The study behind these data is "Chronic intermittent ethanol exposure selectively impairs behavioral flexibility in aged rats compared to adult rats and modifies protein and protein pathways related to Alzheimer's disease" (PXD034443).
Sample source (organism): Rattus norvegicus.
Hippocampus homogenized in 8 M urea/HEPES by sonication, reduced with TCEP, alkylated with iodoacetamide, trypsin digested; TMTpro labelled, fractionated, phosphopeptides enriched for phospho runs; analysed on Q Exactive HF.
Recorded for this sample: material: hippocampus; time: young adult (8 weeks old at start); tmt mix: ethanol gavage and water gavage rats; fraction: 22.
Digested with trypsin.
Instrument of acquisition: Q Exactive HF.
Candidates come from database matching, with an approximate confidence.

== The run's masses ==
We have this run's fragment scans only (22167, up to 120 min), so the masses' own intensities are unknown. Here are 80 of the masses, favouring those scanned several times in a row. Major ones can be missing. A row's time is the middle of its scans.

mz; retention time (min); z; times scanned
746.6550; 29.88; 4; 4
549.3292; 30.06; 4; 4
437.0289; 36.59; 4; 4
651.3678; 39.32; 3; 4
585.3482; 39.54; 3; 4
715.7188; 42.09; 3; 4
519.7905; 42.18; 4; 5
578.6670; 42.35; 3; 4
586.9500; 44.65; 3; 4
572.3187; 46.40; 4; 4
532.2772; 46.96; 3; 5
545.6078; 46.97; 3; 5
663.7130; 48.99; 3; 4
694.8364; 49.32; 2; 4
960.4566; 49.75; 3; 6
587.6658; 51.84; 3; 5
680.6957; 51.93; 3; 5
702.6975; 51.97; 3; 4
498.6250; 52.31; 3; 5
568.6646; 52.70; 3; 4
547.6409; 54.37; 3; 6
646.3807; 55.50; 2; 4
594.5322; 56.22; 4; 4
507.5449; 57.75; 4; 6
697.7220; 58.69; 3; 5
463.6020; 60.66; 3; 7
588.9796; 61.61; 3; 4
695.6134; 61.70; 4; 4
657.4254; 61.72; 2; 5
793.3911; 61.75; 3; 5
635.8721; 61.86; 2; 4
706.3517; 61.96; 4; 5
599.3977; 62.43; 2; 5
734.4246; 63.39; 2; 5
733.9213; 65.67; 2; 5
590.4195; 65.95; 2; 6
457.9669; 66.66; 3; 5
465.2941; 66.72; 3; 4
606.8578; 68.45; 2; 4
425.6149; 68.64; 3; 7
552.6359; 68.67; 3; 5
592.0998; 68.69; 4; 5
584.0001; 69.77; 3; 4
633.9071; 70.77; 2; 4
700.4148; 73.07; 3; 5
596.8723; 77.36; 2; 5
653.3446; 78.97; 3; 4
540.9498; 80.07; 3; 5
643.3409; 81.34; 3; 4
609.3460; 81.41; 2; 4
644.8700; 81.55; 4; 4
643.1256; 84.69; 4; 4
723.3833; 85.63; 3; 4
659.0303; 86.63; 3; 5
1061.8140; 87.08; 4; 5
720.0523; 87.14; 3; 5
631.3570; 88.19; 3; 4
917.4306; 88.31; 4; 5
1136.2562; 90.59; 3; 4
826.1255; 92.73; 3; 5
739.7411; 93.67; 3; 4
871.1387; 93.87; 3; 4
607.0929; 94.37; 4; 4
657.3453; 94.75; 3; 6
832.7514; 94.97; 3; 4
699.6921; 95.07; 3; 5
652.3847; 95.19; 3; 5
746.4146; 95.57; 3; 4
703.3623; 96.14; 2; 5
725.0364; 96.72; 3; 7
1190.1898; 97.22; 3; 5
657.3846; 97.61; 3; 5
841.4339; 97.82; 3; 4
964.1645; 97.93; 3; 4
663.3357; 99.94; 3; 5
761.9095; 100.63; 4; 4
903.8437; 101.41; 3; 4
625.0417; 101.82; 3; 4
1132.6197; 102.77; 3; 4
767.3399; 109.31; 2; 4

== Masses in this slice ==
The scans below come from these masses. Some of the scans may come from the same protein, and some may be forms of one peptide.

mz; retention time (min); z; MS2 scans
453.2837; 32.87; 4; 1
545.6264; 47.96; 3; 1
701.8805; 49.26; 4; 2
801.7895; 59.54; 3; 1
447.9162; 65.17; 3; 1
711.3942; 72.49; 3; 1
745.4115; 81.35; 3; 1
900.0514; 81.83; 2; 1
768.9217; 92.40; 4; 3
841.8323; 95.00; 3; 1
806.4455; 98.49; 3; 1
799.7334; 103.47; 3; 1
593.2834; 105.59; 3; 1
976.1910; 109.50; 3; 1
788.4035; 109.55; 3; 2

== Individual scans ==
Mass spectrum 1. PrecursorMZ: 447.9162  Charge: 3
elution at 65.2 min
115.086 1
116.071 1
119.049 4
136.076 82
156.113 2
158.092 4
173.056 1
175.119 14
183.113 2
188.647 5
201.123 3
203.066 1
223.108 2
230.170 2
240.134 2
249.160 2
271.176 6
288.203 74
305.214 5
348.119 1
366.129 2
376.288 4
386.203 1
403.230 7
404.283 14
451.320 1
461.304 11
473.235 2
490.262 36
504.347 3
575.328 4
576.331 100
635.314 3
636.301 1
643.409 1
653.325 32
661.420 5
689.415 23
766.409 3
Leading candidate: (+304.21)-VGDLYSDLR
Probability correct: 99%
Could also be: none
Labelled peaks:
  175.119 y1 +R
  288.203 y2 +L
  403.230 y3 +D
  490.262 y4 +S
  653.325 y5 +Y
  766.409 y6 +L
  404.283 b1 +(+304.21)-V
  461.304 b2 +G
  576.331 b3 +D
  689.415 b4 +L
  158.092 y1-NH3
  271.176 y2-NH3
  386.203 y3-NH3
  473.235 y4-NH3
  635.314 y5-H2O
  636.301 y5-NH3
  376.288 a1
  661.420 a4
  173.056 internal GD
  203.066 internal SD
  348.119 internal YSD-H2O
  366.129 internal YSD
  136.076 imm. Y
  305.214 tag ion

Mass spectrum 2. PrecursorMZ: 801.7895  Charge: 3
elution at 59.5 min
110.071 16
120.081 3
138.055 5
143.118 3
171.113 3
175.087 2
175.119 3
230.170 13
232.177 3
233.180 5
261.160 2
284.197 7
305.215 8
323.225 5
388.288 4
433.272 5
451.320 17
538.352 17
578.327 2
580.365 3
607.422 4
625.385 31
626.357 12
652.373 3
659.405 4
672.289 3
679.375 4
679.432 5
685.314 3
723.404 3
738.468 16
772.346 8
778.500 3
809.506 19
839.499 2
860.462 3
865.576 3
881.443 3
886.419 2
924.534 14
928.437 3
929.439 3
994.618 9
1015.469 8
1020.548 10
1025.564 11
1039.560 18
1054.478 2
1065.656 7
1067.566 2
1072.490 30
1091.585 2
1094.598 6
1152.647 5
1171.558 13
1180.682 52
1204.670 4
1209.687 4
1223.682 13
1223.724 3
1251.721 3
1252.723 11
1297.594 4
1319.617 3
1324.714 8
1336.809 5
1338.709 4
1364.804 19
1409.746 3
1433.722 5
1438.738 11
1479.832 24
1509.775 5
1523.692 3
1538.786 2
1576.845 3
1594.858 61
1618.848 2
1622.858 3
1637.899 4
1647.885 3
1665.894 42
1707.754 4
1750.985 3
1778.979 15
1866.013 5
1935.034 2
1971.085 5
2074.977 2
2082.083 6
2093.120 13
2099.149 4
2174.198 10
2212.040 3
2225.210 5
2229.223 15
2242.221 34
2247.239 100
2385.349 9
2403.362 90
Leading candidate: (+304.21)-QK(+304.21)EADAIDDALSSK(+304.21)
Probability correct: 99%
Could also be: none
Labelled peaks:
  451.320 y1 +K(+304.21)
  538.352 y2 +S
  625.385 y3 +S
  738.468 y4 +L
  809.506 y5 +A
  924.534 y6 +D
  1039.560 y7 +D
  1152.647 y8 +I
  1223.682 y9 +A
  1338.709 y10 +D
  1409.746 y11 +A
  1538.786 y12 +E
  1971.085 y13 +K(+304.21)
  433.272 b1 +(+304.21)-Q
  865.576 b2 +K(+304.21)
  994.618 b3 +E
  1065.656 b4 +A
  1180.682 b5 +D
  1251.721 b6 +A
  626.357 b6^2
  1364.804 b7 +I
  1479.832 b8 +D
  1594.858 b9 +D
  1665.894 b10 +A
  1778.979 b11 +L
  1866.013 b12 +S
  1576.845 b9-H2O
  1647.885 b10-H2O
  1935.034 b13-H2O
  1223.724 a6
  1336.809 a7
  1637.899 a10
  1750.985 a11
  2403.362 precursor
  305.215 tag ion

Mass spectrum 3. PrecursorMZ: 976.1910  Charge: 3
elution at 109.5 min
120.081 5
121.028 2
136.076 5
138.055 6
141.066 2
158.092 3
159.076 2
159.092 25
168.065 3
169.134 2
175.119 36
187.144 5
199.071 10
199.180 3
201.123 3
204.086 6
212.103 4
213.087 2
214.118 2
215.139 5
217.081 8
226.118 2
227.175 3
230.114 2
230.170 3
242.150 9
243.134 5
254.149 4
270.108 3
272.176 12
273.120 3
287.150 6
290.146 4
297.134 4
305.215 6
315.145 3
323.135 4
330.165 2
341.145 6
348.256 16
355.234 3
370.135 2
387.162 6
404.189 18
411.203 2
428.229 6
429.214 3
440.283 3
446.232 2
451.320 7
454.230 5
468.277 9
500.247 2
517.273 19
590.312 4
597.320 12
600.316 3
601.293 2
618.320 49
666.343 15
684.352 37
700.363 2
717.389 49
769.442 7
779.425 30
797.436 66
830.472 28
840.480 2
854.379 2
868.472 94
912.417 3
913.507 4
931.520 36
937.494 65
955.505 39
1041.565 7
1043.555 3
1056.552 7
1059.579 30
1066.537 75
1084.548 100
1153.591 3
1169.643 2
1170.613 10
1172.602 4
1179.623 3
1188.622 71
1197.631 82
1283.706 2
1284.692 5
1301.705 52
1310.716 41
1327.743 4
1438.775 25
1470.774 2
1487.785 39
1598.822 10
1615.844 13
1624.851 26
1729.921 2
Leading candidate: (+304.21)-YESLASELLQWIEQTIVTLNDR at M+1
Probability correct: 99%
Could also be: none
Labelled peaks:
  175.119 y1 +R
  290.146 y2 +D
  404.189 y3 +N
  517.273 y4 +L
  618.320 y5 +T
  717.389 y6 +V
  830.472 y7 +I
  931.520 y8 +T
  1059.579 y9 +Q
  1188.622 y10 +E
  1301.705 y11 +I
  1487.785 y12 +W
  1615.844 y13 +Q
  468.277 b1 +(+304.21)-Y
  597.320 b2 +E
  684.352 b3 +S
  797.436 b4 +L
  868.472 b5 +A
  955.505 b6 +S
  1084.548 b7 +E
  1197.631 b8 +L
  1310.716 b9 +L
  1438.775 b10 +Q
  1624.851 b11 +W
  158.092 y1-NH3
  273.120 y2-NH3
  387.162 y3-NH3
  500.247 y4-NH3
  601.293 y5-NH3
  700.363 y6-NH3
  913.507 y8-H2O
  1041.565 y9-H2O
  1170.613 y10-H2O
  1283.706 y11-H2O
  1598.822 y13-NH3
  1056.552 y18-NH3^2
  666.343 b3-H2O
  779.425 b4-H2O
  937.494 b6-H2O
  1066.537 b7-H2O
  1179.623 b8-H2O
  440.283 a1
  769.442 a4
  840.480 a5
  1169.643 a8
  141.066 internal AS-H2O
  159.076 internal AS
  187.144 internal TI-CO
  199.071 internal ES-H2O
  199.180 internal LL-CO
  201.123 internal SL
  212.103 internal QT-H2O
  215.139 internal TI
  217.081 internal ES
  227.175 internal LL
  230.114 internal QT
  242.150 internal LQ
  243.134 internal EL
  287.150 internal QW-CO
  315.145 internal QW
  330.165 internal ESL
  355.234 internal LLQ
  411.203 internal WIE-H2O
  428.229 internal LQW
  429.214 internal WIE
  136.076 imm. Y
  159.092 imm. W
  305.215 tag ion

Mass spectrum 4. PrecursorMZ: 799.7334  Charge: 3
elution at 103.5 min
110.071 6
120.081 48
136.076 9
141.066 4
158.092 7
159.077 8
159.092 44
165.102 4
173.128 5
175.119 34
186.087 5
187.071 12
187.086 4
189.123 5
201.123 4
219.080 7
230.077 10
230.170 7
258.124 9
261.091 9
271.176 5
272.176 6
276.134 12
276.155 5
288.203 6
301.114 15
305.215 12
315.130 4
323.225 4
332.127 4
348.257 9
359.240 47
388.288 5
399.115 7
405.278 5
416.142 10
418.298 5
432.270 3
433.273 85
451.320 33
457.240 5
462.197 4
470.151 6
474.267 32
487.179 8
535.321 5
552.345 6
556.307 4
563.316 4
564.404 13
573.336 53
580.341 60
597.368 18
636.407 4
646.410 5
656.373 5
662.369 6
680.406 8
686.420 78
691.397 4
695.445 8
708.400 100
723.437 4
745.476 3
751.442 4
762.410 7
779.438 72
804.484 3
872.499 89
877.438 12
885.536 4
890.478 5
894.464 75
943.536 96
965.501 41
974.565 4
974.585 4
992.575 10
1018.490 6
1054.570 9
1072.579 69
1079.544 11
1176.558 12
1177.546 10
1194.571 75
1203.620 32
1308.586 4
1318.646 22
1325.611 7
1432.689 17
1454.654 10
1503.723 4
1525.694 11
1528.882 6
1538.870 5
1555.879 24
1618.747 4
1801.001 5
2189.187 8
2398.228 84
Leading candidate: (+304.21)-QFQADANDMEAWLVDALR
Probability correct: 99%
Could also be: none
Labelled peaks:
  175.119 y1 +R
  288.203 y2 +L
  359.240 y3 +A
  474.267 y4 +D
  573.336 y5 +V
  686.420 y6 +L
  872.499 y7 +W
  943.536 y8 +A
  1072.579 y9 +E
  1203.620 y10 +M
  1318.646 y11 +D
  1432.689 y12 +N
  1503.723 y13 +A
  1618.747 y14 +D
  433.273 b1 +(+304.21)-Q
  580.341 b2 +F
  708.400 b3 +Q
  779.438 b4 +A
  894.464 b5 +D
  965.501 b6 +A
  1079.544 b7 +N
  1194.571 b8 +D
  1325.611 b9 +M
  1454.654 b10 +E
  1525.694 b11 +A
  158.092 y1-NH3
  271.176 y2-NH3
  457.240 y4-NH3
  556.307 y5-NH3
  1054.570 y9-H2O
  563.316 b2-NH3
  762.410 b4-NH3
  877.438 b5-NH3
  1176.558 b8-H2O
  1177.546 b8-NH3
  1308.586 b9-NH3
  405.278 a1
  552.345 a2
  680.406 a3
  751.442 a4
  159.077 internal AD-CO
  186.087 internal AN
  187.071 internal AD
  230.077 internal ND
  258.124 internal AW
  261.091 internal ME
  276.134 internal FQ
  301.114 internal DAN
  315.130 internal QAD
  332.127 internal MEA
  416.142 internal DAND
  462.197 internal FQAD
  120.081 imm. F
  159.092 imm. W
  305.215 tag ion

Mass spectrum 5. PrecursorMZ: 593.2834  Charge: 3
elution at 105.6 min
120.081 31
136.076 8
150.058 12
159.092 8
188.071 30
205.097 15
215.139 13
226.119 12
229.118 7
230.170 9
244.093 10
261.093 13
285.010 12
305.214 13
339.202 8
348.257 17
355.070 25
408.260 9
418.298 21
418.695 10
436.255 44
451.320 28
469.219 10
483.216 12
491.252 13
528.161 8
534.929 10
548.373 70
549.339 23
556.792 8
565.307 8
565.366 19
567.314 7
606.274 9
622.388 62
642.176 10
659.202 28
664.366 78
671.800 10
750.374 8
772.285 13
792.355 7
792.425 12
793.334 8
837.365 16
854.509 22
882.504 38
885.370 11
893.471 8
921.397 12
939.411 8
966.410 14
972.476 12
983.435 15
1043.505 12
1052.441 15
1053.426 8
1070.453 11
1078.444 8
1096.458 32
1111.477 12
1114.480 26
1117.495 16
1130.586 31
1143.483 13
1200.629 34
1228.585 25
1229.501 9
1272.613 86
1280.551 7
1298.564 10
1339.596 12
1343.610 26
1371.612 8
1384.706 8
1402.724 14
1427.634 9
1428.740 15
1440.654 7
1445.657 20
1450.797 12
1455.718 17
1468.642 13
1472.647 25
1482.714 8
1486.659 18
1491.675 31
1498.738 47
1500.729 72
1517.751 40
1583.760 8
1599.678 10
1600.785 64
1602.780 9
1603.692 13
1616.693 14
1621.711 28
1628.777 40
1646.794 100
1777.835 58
Leading candidate: unknown

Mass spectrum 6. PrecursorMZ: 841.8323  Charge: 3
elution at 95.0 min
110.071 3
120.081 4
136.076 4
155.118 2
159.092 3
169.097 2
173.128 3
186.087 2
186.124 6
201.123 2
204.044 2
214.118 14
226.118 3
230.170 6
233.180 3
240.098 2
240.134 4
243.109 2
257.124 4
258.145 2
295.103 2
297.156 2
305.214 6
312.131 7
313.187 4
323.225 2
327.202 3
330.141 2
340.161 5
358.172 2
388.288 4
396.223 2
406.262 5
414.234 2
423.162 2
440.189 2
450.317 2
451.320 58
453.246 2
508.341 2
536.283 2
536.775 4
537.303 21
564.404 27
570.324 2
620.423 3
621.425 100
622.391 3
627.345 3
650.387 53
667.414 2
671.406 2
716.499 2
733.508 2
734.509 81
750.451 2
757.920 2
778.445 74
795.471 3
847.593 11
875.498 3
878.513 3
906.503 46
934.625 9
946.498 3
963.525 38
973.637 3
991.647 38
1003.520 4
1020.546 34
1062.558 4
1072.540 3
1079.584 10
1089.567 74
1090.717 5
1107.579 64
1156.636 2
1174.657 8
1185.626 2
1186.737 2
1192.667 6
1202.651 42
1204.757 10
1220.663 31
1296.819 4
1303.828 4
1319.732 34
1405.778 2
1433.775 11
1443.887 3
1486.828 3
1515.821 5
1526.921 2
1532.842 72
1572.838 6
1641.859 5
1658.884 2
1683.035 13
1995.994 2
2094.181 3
Leading candidate: (+304.21)-TMIQQGGSIVNVGSIIGLK(+304.21)
Probability correct: 99%
Could also be: none
Labelled peaks:
  451.320 y1 +K(+304.21)
  564.404 y2 +L
  621.425 y3 +G
  734.509 y4 +I
  847.593 y5 +I
  934.625 y6 +S
  991.647 y7 +G
  1090.717 y8 +V
  1204.757 y9 +N
  1303.828 y10 +V
  406.262 b1 +(+304.21)-T
  537.303 b2 +M
  650.387 b3 +I
  778.445 b4 +Q
  906.503 b5 +Q
  963.525 b6 +G
  1020.546 b7 +G
  1107.579 b8 +S
  1220.663 b9 +I
  1319.732 b10 +V
  1433.775 b11 +N
  1532.842 b12 +V
  716.499 y4-H2O
  973.637 y7-H2O
  1186.737 y9-H2O
  946.498 b6-NH3
  1003.520 b7-NH3
  1089.567 b8-H2O
  1202.651 b9-H2O
  1515.821 b12-NH3
  1572.838 b13-NH3
  1658.884 b14-H2O
  622.391 a3
  750.451 a4
  878.513 a5
  1079.584 a8
  1192.667 a9
  1405.778 a11
  173.128 internal SI-CO
  186.087 internal QG
  186.124 internal VN-CO
  201.123 internal SI
  214.118 internal VN
  240.134 internal GSI-H2O
  243.109 internal QGG
  257.124 internal QQ
  258.145 internal GSI
  313.187 internal VNV
  327.202 internal IVN
  330.141 internal QGGS
  358.172 internal NVGS
  414.234 internal SIVN
  305.214 tag ion

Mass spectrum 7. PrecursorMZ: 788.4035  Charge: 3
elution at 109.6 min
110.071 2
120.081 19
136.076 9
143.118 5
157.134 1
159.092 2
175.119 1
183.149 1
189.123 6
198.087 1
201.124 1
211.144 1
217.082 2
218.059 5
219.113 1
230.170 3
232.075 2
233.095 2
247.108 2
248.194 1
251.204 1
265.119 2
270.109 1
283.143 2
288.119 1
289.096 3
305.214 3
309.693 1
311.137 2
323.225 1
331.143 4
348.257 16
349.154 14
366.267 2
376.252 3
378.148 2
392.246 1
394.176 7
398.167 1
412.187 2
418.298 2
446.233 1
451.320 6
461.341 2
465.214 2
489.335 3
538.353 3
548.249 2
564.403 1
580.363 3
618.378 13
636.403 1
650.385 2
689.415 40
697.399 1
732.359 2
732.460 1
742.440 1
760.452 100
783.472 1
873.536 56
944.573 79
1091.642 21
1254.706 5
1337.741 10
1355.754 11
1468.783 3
Leading candidate: (+304.21)-ALEAALAFYTMLSEAGAC(+57.02)GL
Probability correct: 99%
Could also be: none
Labelled peaks:
  189.123 y2 +GL
  349.154 y3 +C(+57.02)
  548.249 y6 +AGA
  376.252 b1 +(+304.21)-A
  489.335 b2 +L
  618.378 b3 +E
  689.415 b4 +A
  760.452 b5 +A
  873.536 b6 +L
  944.573 b7 +A
  1091.642 b8 +F
  1254.706 b9 +Y
  1355.754 b10 +T
  331.143 y3-H2O
  742.440 b5-H2O
  1337.741 b10-H2O
  1468.783 b11-H2O
  348.257 a1
  461.341 a2
  732.460 a5
  201.124 internal LS
  217.082 internal SE
  218.059 internal C(+57.02)G
  219.113 internal AF
  232.075 internal AC(+57.02)
  233.095 internal TM
  247.108 internal YT-H2O
  265.119 internal YT
  270.109 internal SEA-H2O
  283.143 internal FY-CO
  288.119 internal SEA
  289.096 internal GAC(+57.02)
  311.137 internal FY
  394.176 internal FYT-H2O
  412.187 internal FYT
  120.081 imm. F
  136.076 imm. Y
  305.214 tag ion

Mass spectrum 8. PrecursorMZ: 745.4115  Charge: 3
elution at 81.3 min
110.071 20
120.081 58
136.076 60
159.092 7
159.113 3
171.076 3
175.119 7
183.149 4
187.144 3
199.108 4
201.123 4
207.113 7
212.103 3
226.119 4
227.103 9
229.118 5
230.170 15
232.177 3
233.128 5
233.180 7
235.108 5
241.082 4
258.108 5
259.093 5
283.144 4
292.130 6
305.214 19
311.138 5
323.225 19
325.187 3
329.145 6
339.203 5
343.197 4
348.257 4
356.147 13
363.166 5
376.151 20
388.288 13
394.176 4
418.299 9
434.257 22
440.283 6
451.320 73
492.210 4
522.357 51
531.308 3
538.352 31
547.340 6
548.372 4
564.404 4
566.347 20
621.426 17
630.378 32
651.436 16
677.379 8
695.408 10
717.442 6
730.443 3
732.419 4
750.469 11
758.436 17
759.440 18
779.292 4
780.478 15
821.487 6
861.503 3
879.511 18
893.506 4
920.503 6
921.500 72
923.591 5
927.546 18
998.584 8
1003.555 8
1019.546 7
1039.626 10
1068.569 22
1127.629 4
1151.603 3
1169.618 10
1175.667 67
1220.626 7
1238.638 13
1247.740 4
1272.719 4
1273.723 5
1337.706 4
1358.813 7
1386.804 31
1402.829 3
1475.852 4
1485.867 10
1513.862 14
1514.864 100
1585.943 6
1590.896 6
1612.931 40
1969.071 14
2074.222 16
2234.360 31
Leading candidate: (+304.21)-EPVQYFTSVEEVAK(+304.21)
Probability correct: 99%
Could also be: none
Labelled peaks:
  451.320 y1 +K(+304.21)
  522.357 y2 +A
  621.426 y3 +V
  750.469 y4 +E
  879.511 y5 +E
  434.257 b1 +(+304.21)-E
  531.308 b2 +P
  630.378 b3 +V
  758.436 b4 +Q
  921.500 b5 +Y
  1068.569 b6 +F
  1169.618 b7 +T
  861.503 y5-H2O
  1151.603 b7-H2O
  1238.638 b8-H2O
  1337.706 b9-H2O
  730.443 a4
  893.506 a5
  325.187 internal PVQ
  120.081 imm. F
  136.076 imm. Y
  305.214 tag ion

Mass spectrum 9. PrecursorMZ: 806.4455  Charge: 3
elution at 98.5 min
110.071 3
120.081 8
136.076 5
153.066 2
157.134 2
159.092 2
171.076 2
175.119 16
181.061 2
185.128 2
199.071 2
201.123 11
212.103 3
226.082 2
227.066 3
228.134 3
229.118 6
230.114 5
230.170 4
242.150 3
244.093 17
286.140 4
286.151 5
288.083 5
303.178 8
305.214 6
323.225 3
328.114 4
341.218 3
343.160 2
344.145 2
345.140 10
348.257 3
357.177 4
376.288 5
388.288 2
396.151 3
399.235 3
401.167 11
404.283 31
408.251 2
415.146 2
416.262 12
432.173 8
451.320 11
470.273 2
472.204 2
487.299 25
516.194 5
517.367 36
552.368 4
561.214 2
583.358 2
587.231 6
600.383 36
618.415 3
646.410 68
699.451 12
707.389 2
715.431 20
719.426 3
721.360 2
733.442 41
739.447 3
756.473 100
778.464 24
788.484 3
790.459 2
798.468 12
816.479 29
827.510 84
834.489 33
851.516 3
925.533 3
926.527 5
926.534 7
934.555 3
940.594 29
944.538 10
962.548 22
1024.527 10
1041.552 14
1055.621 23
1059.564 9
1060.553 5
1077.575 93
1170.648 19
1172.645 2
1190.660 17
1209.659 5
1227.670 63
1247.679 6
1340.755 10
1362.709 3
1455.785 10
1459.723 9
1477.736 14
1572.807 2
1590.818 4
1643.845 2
Leading candidate: (+304.21)-VIESTQDLGN(+0.98)DLAGVLALQR
Probability correct: 99%
Could also be: none
Labelled peaks:
  175.119 y1 +R
  303.178 y2 +Q
  416.262 y3 +L
  487.299 y4 +A
  600.383 y5 +L
  699.451 y6 +V
  756.473 y7 +G
  827.510 y8 +A
  940.594 y9 +L
  1055.621 y10 +D
  1170.648 y11 +N(+0.98)
  1227.670 y12 +G
  1340.755 y13 +L
  1455.785 y14 +D
  404.283 b1 +(+304.21)-V
  517.367 b2 +I
  646.410 b3 +E
  733.442 b4 +S
  834.489 b5 +T
  962.548 b6 +Q
  1077.575 b7 +D
  1190.660 b8 +L
  1247.679 b9 +G
  1362.709 b10 +N(+0.98)
  1477.736 b11 +D
  1590.818 b12 +L
  286.151 y2-NH3
  399.235 y3-NH3
  470.273 y4-NH3
  583.358 y5-NH3
  739.447 y7-NH3
  1209.659 y12-H2O
  715.431 b4-H2O
  816.479 b5-H2O
  944.538 b6-H2O
  1059.564 b7-H2O
  1060.553 b7-NH3
  1172.645 b8-H2O
  1459.723 b11-H2O
  1572.807 b12-H2O
  1643.845 b13-H2O
  376.288 a1
  618.415 a3
  934.555 a6
  157.134 internal LA-CO
  185.128 internal LA
  201.123 internal DL-CO
  212.103 internal TQ-H2O
  228.134 internal AGV
  229.118 internal DL
  230.114 internal TQ
  242.150 internal LQ
  244.093 internal QD
  286.140 internal DLG
  288.083 internal GN(+0.98)D
  341.218 internal LAGV
  344.145 internal N(+0.98)DL
  345.140 internal TQD
  357.177 internal QDL
  401.167 internal DLGN(+0.98)
  432.173 internal STQD
  305.214 tag ion

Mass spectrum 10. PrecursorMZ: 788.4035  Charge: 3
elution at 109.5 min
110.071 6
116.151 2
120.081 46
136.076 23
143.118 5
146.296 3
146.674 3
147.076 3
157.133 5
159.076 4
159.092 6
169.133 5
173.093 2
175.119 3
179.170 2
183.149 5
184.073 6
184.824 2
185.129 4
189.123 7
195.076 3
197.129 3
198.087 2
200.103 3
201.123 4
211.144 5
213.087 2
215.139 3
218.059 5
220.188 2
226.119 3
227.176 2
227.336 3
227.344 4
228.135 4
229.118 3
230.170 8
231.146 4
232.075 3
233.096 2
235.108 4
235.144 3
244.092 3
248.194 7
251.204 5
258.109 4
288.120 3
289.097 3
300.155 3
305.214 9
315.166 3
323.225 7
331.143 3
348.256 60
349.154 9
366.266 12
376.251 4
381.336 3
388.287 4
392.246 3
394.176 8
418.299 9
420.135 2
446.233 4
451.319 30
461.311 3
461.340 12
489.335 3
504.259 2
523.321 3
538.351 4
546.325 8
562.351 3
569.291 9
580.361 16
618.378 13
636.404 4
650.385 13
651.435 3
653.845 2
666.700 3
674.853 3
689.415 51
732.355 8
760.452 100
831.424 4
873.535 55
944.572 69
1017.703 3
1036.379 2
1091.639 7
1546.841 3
Same precursor as scan 7 and at about the same time. Shared peaks include that scan's b3, b4, b5, b6, b7, b8, y2 and y3.
Leading candidate: (+304.21)-ALEAALAFYTMLSEAGAC(+57.02)GL
Probability correct: 99%
Could also be: none
Labelled peaks:
  189.123 y2 +GL
  349.154 y3 +C(+57.02)
  376.251 b1 +(+304.21)-A
  489.335 b2 +L
  618.378 b3 +E
  689.415 b4 +A
  760.452 b5 +A
  873.535 b6 +L
  944.572 b7 +A
  1091.639 b8 +F
  331.143 y3-H2O
  348.256 a1
  461.340 a2
  157.133 internal AL-CO
  185.129 internal AL
  200.103 internal AGA
  201.123 internal LS
  218.059 internal C(+57.02)G
  232.075 internal AC(+57.02)
  233.096 internal TM
  258.109 internal EAG
  288.120 internal SEA
  289.097 internal GAC(+57.02)
  120.081 imm. F
  136.076 imm. Y
  305.214 tag ion

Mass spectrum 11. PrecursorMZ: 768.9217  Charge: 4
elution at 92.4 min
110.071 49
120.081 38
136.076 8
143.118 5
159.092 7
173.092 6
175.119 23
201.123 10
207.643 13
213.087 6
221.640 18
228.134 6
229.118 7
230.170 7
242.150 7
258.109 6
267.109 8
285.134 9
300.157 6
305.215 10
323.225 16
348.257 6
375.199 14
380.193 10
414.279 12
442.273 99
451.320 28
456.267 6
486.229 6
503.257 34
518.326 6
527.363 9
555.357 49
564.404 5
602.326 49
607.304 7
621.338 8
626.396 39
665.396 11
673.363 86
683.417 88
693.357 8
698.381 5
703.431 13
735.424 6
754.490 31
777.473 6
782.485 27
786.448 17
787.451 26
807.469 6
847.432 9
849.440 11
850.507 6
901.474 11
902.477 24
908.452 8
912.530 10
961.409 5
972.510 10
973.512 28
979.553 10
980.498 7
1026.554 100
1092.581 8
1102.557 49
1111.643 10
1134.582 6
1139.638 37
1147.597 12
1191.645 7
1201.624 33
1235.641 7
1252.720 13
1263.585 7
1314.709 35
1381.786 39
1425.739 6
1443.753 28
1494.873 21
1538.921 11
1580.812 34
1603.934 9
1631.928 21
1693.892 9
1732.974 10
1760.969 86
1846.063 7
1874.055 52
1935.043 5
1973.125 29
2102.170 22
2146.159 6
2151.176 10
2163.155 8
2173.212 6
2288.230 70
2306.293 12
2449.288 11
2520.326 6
Leading candidate: (+304.21)-HLAGVEDLLQLHELVEADIAVQAER
Probability correct: 99%
Could also be: none
Labelled peaks:
  175.119 y1 +R
  375.199 y3 +AE
  503.257 y4 +Q
  602.326 y5 +V
  673.363 y6 +A
  786.448 y7 +I
  901.474 y8 +D
  972.510 y9 +A
  442.273 b1 +(+304.21)-H
  221.640 b1^2
  555.357 b2 +L
  626.396 b3 +A
  683.417 b4 +G
  782.485 b5 +V
  456.267 b6^2 +E
  1026.554 b7 +D
  1139.638 b8 +L
  1252.720 b9 +L
  486.229 y4-NH3
  1191.645 b19-H2O^2
  414.279 a1
  527.363 a2
  754.490 a5
  1111.643 a8
  201.123 internal VE-CO
  228.134 internal VQ
  229.118 internal VE
  242.150 internal LQ
  267.109 internal HE
  300.157 internal VEA
  380.193 internal LHE
  110.071 imm. H
  305.215 tag ion

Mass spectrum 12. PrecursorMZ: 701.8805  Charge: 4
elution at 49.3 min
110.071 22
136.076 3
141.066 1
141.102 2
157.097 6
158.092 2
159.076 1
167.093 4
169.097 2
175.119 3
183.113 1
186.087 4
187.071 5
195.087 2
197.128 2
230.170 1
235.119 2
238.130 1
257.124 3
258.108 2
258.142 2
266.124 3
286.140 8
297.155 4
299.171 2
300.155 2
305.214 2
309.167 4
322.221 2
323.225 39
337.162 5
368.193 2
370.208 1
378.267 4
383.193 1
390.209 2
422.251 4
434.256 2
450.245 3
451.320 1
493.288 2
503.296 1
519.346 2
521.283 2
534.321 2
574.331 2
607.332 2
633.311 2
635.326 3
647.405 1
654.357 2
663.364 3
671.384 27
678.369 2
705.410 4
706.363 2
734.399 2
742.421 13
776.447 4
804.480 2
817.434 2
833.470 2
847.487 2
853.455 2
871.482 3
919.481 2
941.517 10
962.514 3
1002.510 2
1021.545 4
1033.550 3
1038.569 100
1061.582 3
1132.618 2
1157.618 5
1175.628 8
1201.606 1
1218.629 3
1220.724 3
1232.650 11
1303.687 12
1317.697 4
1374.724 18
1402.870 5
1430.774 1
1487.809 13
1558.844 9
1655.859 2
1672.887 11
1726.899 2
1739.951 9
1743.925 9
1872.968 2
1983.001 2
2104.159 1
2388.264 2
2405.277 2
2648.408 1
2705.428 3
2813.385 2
Leading candidate: (+304.21)-VGELTQEANALAAGHPAQAPAINTR
Probability correct: 99%
Could also be: none
Labelled peaks:
  175.119 y1 +R
  390.209 y3 +NT
  503.296 y4 +I
  574.331 y5 +A
  671.384 y6 +P
  742.421 y7 +A
  941.517 y9 +AQ
  1038.569 y10 +P
  1175.628 y11 +H
  1232.650 y12 +G
  1303.687 y13 +A
  1374.724 y14 +A
  1487.809 y15 +L
  1558.844 y16 +A
  1672.887 y17 +N
  1743.925 y18 +A
  1872.968 y19 +E
  804.480 b5
  1061.582 b7 +QE
  1132.618 b8 +A
  1317.697 b10 +NA
  1430.774 b11 +L
  158.092 y1-NH3
  654.357 y6-NH3
  853.455 y8-NH3
  1021.545 y10-NH3
  1157.618 y11-H2O
  1655.859 y17-NH3
  1726.899 y18-NH3
  1983.001 y20-H2O
  141.102 internal PA-CO
  159.076 internal GE-CO
  167.093 internal GH-CO
  169.097 internal PA
  186.087 internal AN
  187.071 internal GE
  195.087 internal GH
  235.119 internal HP
  257.124 internal ANA
  258.108 internal QE
  266.124 internal AGH
  297.155 internal PAQ
  299.171 internal NAL
  300.155 internal GEL
  337.162 internal AAGH
  368.193 internal PAQA
  370.208 internal ANAL
  110.071 imm. H
  305.214 tag ion

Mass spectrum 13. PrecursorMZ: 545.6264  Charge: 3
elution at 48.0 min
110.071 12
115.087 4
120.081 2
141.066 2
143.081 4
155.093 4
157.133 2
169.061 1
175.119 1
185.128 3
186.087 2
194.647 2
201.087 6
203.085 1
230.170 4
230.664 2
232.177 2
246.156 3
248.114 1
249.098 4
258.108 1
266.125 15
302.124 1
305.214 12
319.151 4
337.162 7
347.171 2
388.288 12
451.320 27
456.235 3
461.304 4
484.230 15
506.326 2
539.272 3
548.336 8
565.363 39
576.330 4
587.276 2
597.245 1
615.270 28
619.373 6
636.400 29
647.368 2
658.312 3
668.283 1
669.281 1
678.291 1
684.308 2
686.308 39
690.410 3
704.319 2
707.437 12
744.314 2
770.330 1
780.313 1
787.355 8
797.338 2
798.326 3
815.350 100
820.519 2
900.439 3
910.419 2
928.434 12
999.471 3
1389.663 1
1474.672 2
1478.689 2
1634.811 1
Leading candidate: HQAFMAELAANK(+304.21)
Probability correct: 99%
Could also be: none
Labelled peaks:
  451.320 y1 +K(+304.21)
  565.363 y2 +N
  636.400 y3 +A
  707.437 y4 +A
  820.519 y5 +L
  576.330 y8^2 +MAE
  266.125 b2 +HQ
  337.162 b3 +A
  484.230 b4 +F
  615.270 b5 +M
  686.308 b6 +A
  815.350 b7 +E
  928.434 b8 +L
  999.471 b9 +A
  548.336 y2-NH3
  619.373 y3-NH3
  690.410 y4-NH3
  248.114 b2-H2O
  249.098 b2-NH3
  319.151 b3-H2O
  669.281 b6-NH3
  797.338 b7-H2O
  798.326 b7-NH3
  910.419 b8-H2O
  456.235 a4
  587.276 a5
  658.312 a6
  787.355 a7
  900.439 a8
  115.087 internal AA-CO
  143.081 internal AA
  157.133 internal LA-CO
  185.128 internal LA
  186.087 internal AN
  201.087 internal AE
  203.085 internal MA
  347.171 internal QAF
  110.071 imm. H
  120.081 imm. F
  305.214 tag ion

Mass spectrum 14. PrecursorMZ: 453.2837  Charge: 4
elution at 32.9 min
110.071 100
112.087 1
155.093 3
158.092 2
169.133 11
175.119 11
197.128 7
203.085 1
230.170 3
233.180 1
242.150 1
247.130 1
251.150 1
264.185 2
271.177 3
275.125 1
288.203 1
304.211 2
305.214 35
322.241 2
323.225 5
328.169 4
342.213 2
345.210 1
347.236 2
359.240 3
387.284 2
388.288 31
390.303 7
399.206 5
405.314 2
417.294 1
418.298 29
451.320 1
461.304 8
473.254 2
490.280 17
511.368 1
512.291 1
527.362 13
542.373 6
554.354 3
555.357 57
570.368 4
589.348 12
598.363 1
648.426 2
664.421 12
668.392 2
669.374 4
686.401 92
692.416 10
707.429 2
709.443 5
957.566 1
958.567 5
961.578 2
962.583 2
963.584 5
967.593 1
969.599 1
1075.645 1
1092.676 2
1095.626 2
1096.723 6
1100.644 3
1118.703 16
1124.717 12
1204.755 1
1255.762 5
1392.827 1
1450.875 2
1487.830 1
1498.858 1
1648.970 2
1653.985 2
Leading candidate: (+304.21)-LHHK(+304.21)PVMALR
Probability correct: 99%
Could also be: none
Labelled peaks:
  175.119 y1 +R
  288.203 y2 +L
  359.240 y3 +A
  490.280 y4 +M
  589.348 y5 +V
  686.401 y6 +P
  1118.703 y7 +K(+304.21)
  1255.762 y8 +H
  1392.827 y9 +H
  418.298 b1 +(+304.21)-L
  555.357 b2 +H
  692.416 b3 +H
  1124.717 b4 +K(+304.21)
  158.092 y1-NH3
  271.177 y2-NH3
  342.213 y3-NH3
  473.254 y4-NH3
  669.374 y6-NH3
  554.354 b4-NH3^2
  1204.755 b5-NH3
  390.303 a1
  527.362 a2
  664.421 a3
  1096.723 a4
  169.133 internal PV-CO
  197.128 internal PV
  203.085 internal MA
  247.130 internal HH-CO
  275.125 internal HH
  328.169 internal PVM
  399.206 internal PVMA
  512.291 internal PVMAL
  542.373 internal HK(+304.21)-CO
  570.368 internal HK(+304.21)
  707.429 internal HHK(+304.21)
  110.071 imm. H
  112.087 imm. R-NH3
  305.214 tag ion

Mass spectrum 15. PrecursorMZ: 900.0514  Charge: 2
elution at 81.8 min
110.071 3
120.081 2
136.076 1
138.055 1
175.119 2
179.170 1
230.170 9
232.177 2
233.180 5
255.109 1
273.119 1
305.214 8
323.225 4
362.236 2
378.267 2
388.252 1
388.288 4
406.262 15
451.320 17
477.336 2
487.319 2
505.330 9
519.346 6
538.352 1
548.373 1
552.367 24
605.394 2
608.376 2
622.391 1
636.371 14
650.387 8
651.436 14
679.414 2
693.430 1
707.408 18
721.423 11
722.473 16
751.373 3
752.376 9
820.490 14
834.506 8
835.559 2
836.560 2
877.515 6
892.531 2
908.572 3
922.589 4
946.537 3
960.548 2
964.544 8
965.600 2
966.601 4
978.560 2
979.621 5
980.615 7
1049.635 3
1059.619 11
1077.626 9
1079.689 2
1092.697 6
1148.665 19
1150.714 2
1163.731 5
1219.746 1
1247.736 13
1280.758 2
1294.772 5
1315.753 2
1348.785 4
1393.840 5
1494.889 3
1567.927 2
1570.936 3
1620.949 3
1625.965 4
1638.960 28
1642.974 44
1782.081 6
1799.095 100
Leading candidate: (+304.21)-TVMALGSLAVTK(+304.21)
Probability correct: 99%
Could also be: none
Labelled peaks:
  451.320 y1 +K(+304.21)
  552.367 y2 +T
  651.436 y3 +V
  722.473 y4 +A
  835.559 y5 +L
  922.589 y6 +S
  1092.697 y8 +LG
  1163.731 y9 +A
  1294.772 y10 +M
  1393.840 y11 +V
  406.262 b1 +(+304.21)-T
  505.330 b2 +V
  636.371 b3 +M
  707.408 b4 +A
  820.490 b5 +L
  877.515 b6 +G
  964.544 b7 +S
  1077.626 b8 +L
  1148.665 b9 +A
  1247.736 b10 +V
  1348.785 b11 +T
  487.319 b2-H2O
  946.537 b7-H2O
  1059.619 b8-H2O
  378.267 a1
  477.336 a2
  608.376 a3
  679.414 a4
  1049.635 a8
  1219.746 a10
  1799.095 precursor
  305.214 tag ion

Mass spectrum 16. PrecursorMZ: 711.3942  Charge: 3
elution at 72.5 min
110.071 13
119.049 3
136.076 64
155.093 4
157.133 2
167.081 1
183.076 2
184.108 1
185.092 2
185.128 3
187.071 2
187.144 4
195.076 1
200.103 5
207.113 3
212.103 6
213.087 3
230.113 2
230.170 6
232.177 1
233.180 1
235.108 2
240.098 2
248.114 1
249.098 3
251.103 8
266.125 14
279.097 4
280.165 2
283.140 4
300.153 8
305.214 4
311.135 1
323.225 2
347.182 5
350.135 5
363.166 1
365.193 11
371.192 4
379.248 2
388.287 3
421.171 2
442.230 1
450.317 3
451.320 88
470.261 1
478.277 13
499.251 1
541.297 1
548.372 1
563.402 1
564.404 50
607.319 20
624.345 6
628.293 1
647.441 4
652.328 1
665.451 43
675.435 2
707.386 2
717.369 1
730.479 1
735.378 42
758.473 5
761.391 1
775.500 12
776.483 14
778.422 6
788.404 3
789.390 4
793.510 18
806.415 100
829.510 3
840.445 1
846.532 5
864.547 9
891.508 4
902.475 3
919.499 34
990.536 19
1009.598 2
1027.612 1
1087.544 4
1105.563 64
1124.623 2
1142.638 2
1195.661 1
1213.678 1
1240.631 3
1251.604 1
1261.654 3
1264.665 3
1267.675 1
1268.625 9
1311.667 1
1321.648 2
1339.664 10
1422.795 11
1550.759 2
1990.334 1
Leading candidate: HQVLEQALADYAQTIK(+304.21)
Probability correct: 99%
Could also be: none
Labelled peaks:
  451.320 y1 +K(+304.21)
  564.404 y2 +I
  665.451 y3 +T
  793.510 y4 +Q
  864.547 y5 +A
  1027.612 y6 +Y
  1142.638 y7 +D
  1213.678 y8 +A
  266.125 b2 +HQ
  365.193 b3 +V
  478.277 b4 +L
  607.319 b5 +E
  735.378 b6 +Q
  806.415 b7 +A
  919.499 b8 +L
  990.536 b9 +A
  1105.563 b10 +D
  1268.625 b11 +Y
  1339.664 b12 +A
  647.441 y3-H2O
  775.500 y4-H2O
  776.483 y4-NH3
  846.532 y5-H2O
  1009.598 y6-H2O
  1124.623 y7-H2O
  1195.661 y8-H2O
  248.114 b2-H2O
  249.098 b2-NH3
  347.182 b3-H2O
  717.369 b6-H2O
  788.404 b7-H2O
  789.390 b7-NH3
  902.475 b8-NH3
  1087.544 b10-H2O
  1251.604 b11-NH3
  1321.648 b12-H2O
  1550.759 b14-H2O
  707.386 a6
  778.422 a7
  891.508 a8
  1240.631 a11
  1311.667 a12
  157.133 internal AL-CO
  185.128 internal AL
  187.071 internal AD
  200.103 internal QA
  207.113 internal YA-CO
  212.103 internal QT-H2O
  230.113 internal QT
  235.108 internal YA
  251.103 internal DY-CO
  279.097 internal DY
  300.153 internal LAD
  350.135 internal ADY
  363.166 internal YAQ
  371.192 internal LEQ
  421.171 internal ADYA
  442.230 internal LEQA
  470.261 internal QVLE
  110.071 imm. H
  136.076 imm. Y
  305.214 tag ion

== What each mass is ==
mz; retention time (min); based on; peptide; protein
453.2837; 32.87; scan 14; (+304.21)-LHHK(+304.21)PVMALR; Aass
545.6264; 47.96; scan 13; HQAFMAELAANK(+304.21); Sptbn2
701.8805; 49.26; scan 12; (+304.21)-VGELTQEANALAAGHPAQAPAINTR; Sptbn2
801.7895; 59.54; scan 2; (+304.21)-QK(+304.21)EADAIDDALSSK(+304.21); Daam1
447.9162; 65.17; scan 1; (+304.21)-VGDLYSDLR; Sptbn2
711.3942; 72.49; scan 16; HQVLEQALADYAQTIK(+304.21); Sptbn2
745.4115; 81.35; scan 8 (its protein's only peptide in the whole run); (+304.21)-EPVQYFTSVEEVAK(+304.21); Garem1 (rests on one peptide)
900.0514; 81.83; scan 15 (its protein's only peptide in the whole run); (+304.21)-TVMALGSLAVTK(+304.21); Tagln (rests on one peptide)
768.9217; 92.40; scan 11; (+304.21)-HLAGVEDLLQLHELVEADIAVQAER; Sptbn2
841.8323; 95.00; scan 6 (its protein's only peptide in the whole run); (+304.21)-TMIQQGGSIVNVGSIIGLK(+304.21); Cbr4 (rests on one peptide)
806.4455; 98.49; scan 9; (+304.21)-VIESTQDLGN(+0.98)DLAGVLALQR; Sptbn2
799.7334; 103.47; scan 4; (+304.21)-QFQADANDMEAWLVDALR; Sptbn2
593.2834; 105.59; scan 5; unknown; -
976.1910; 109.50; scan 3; (+304.21)-YESLASELLQWIEQTIVTLNDR at M+1; Sptbn2
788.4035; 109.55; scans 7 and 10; (+304.21)-ALEAALAFYTMLSEAGAC(+57.02)GL; Sptbn2

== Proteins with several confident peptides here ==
- Scans 1, 3, 4, 7, 9, 10, 11, 12, 13 and 16: 9 peptides of Spectrin beta chain, non-erythrocytic 2 (Sptbn2, Q9QWN8). These scans cover residues 78-86, 310-331, 562-586, 751-768, 847-866, 980-999, 1015-1039, 1319-1330 and 1630-1645 of its 2388 residues.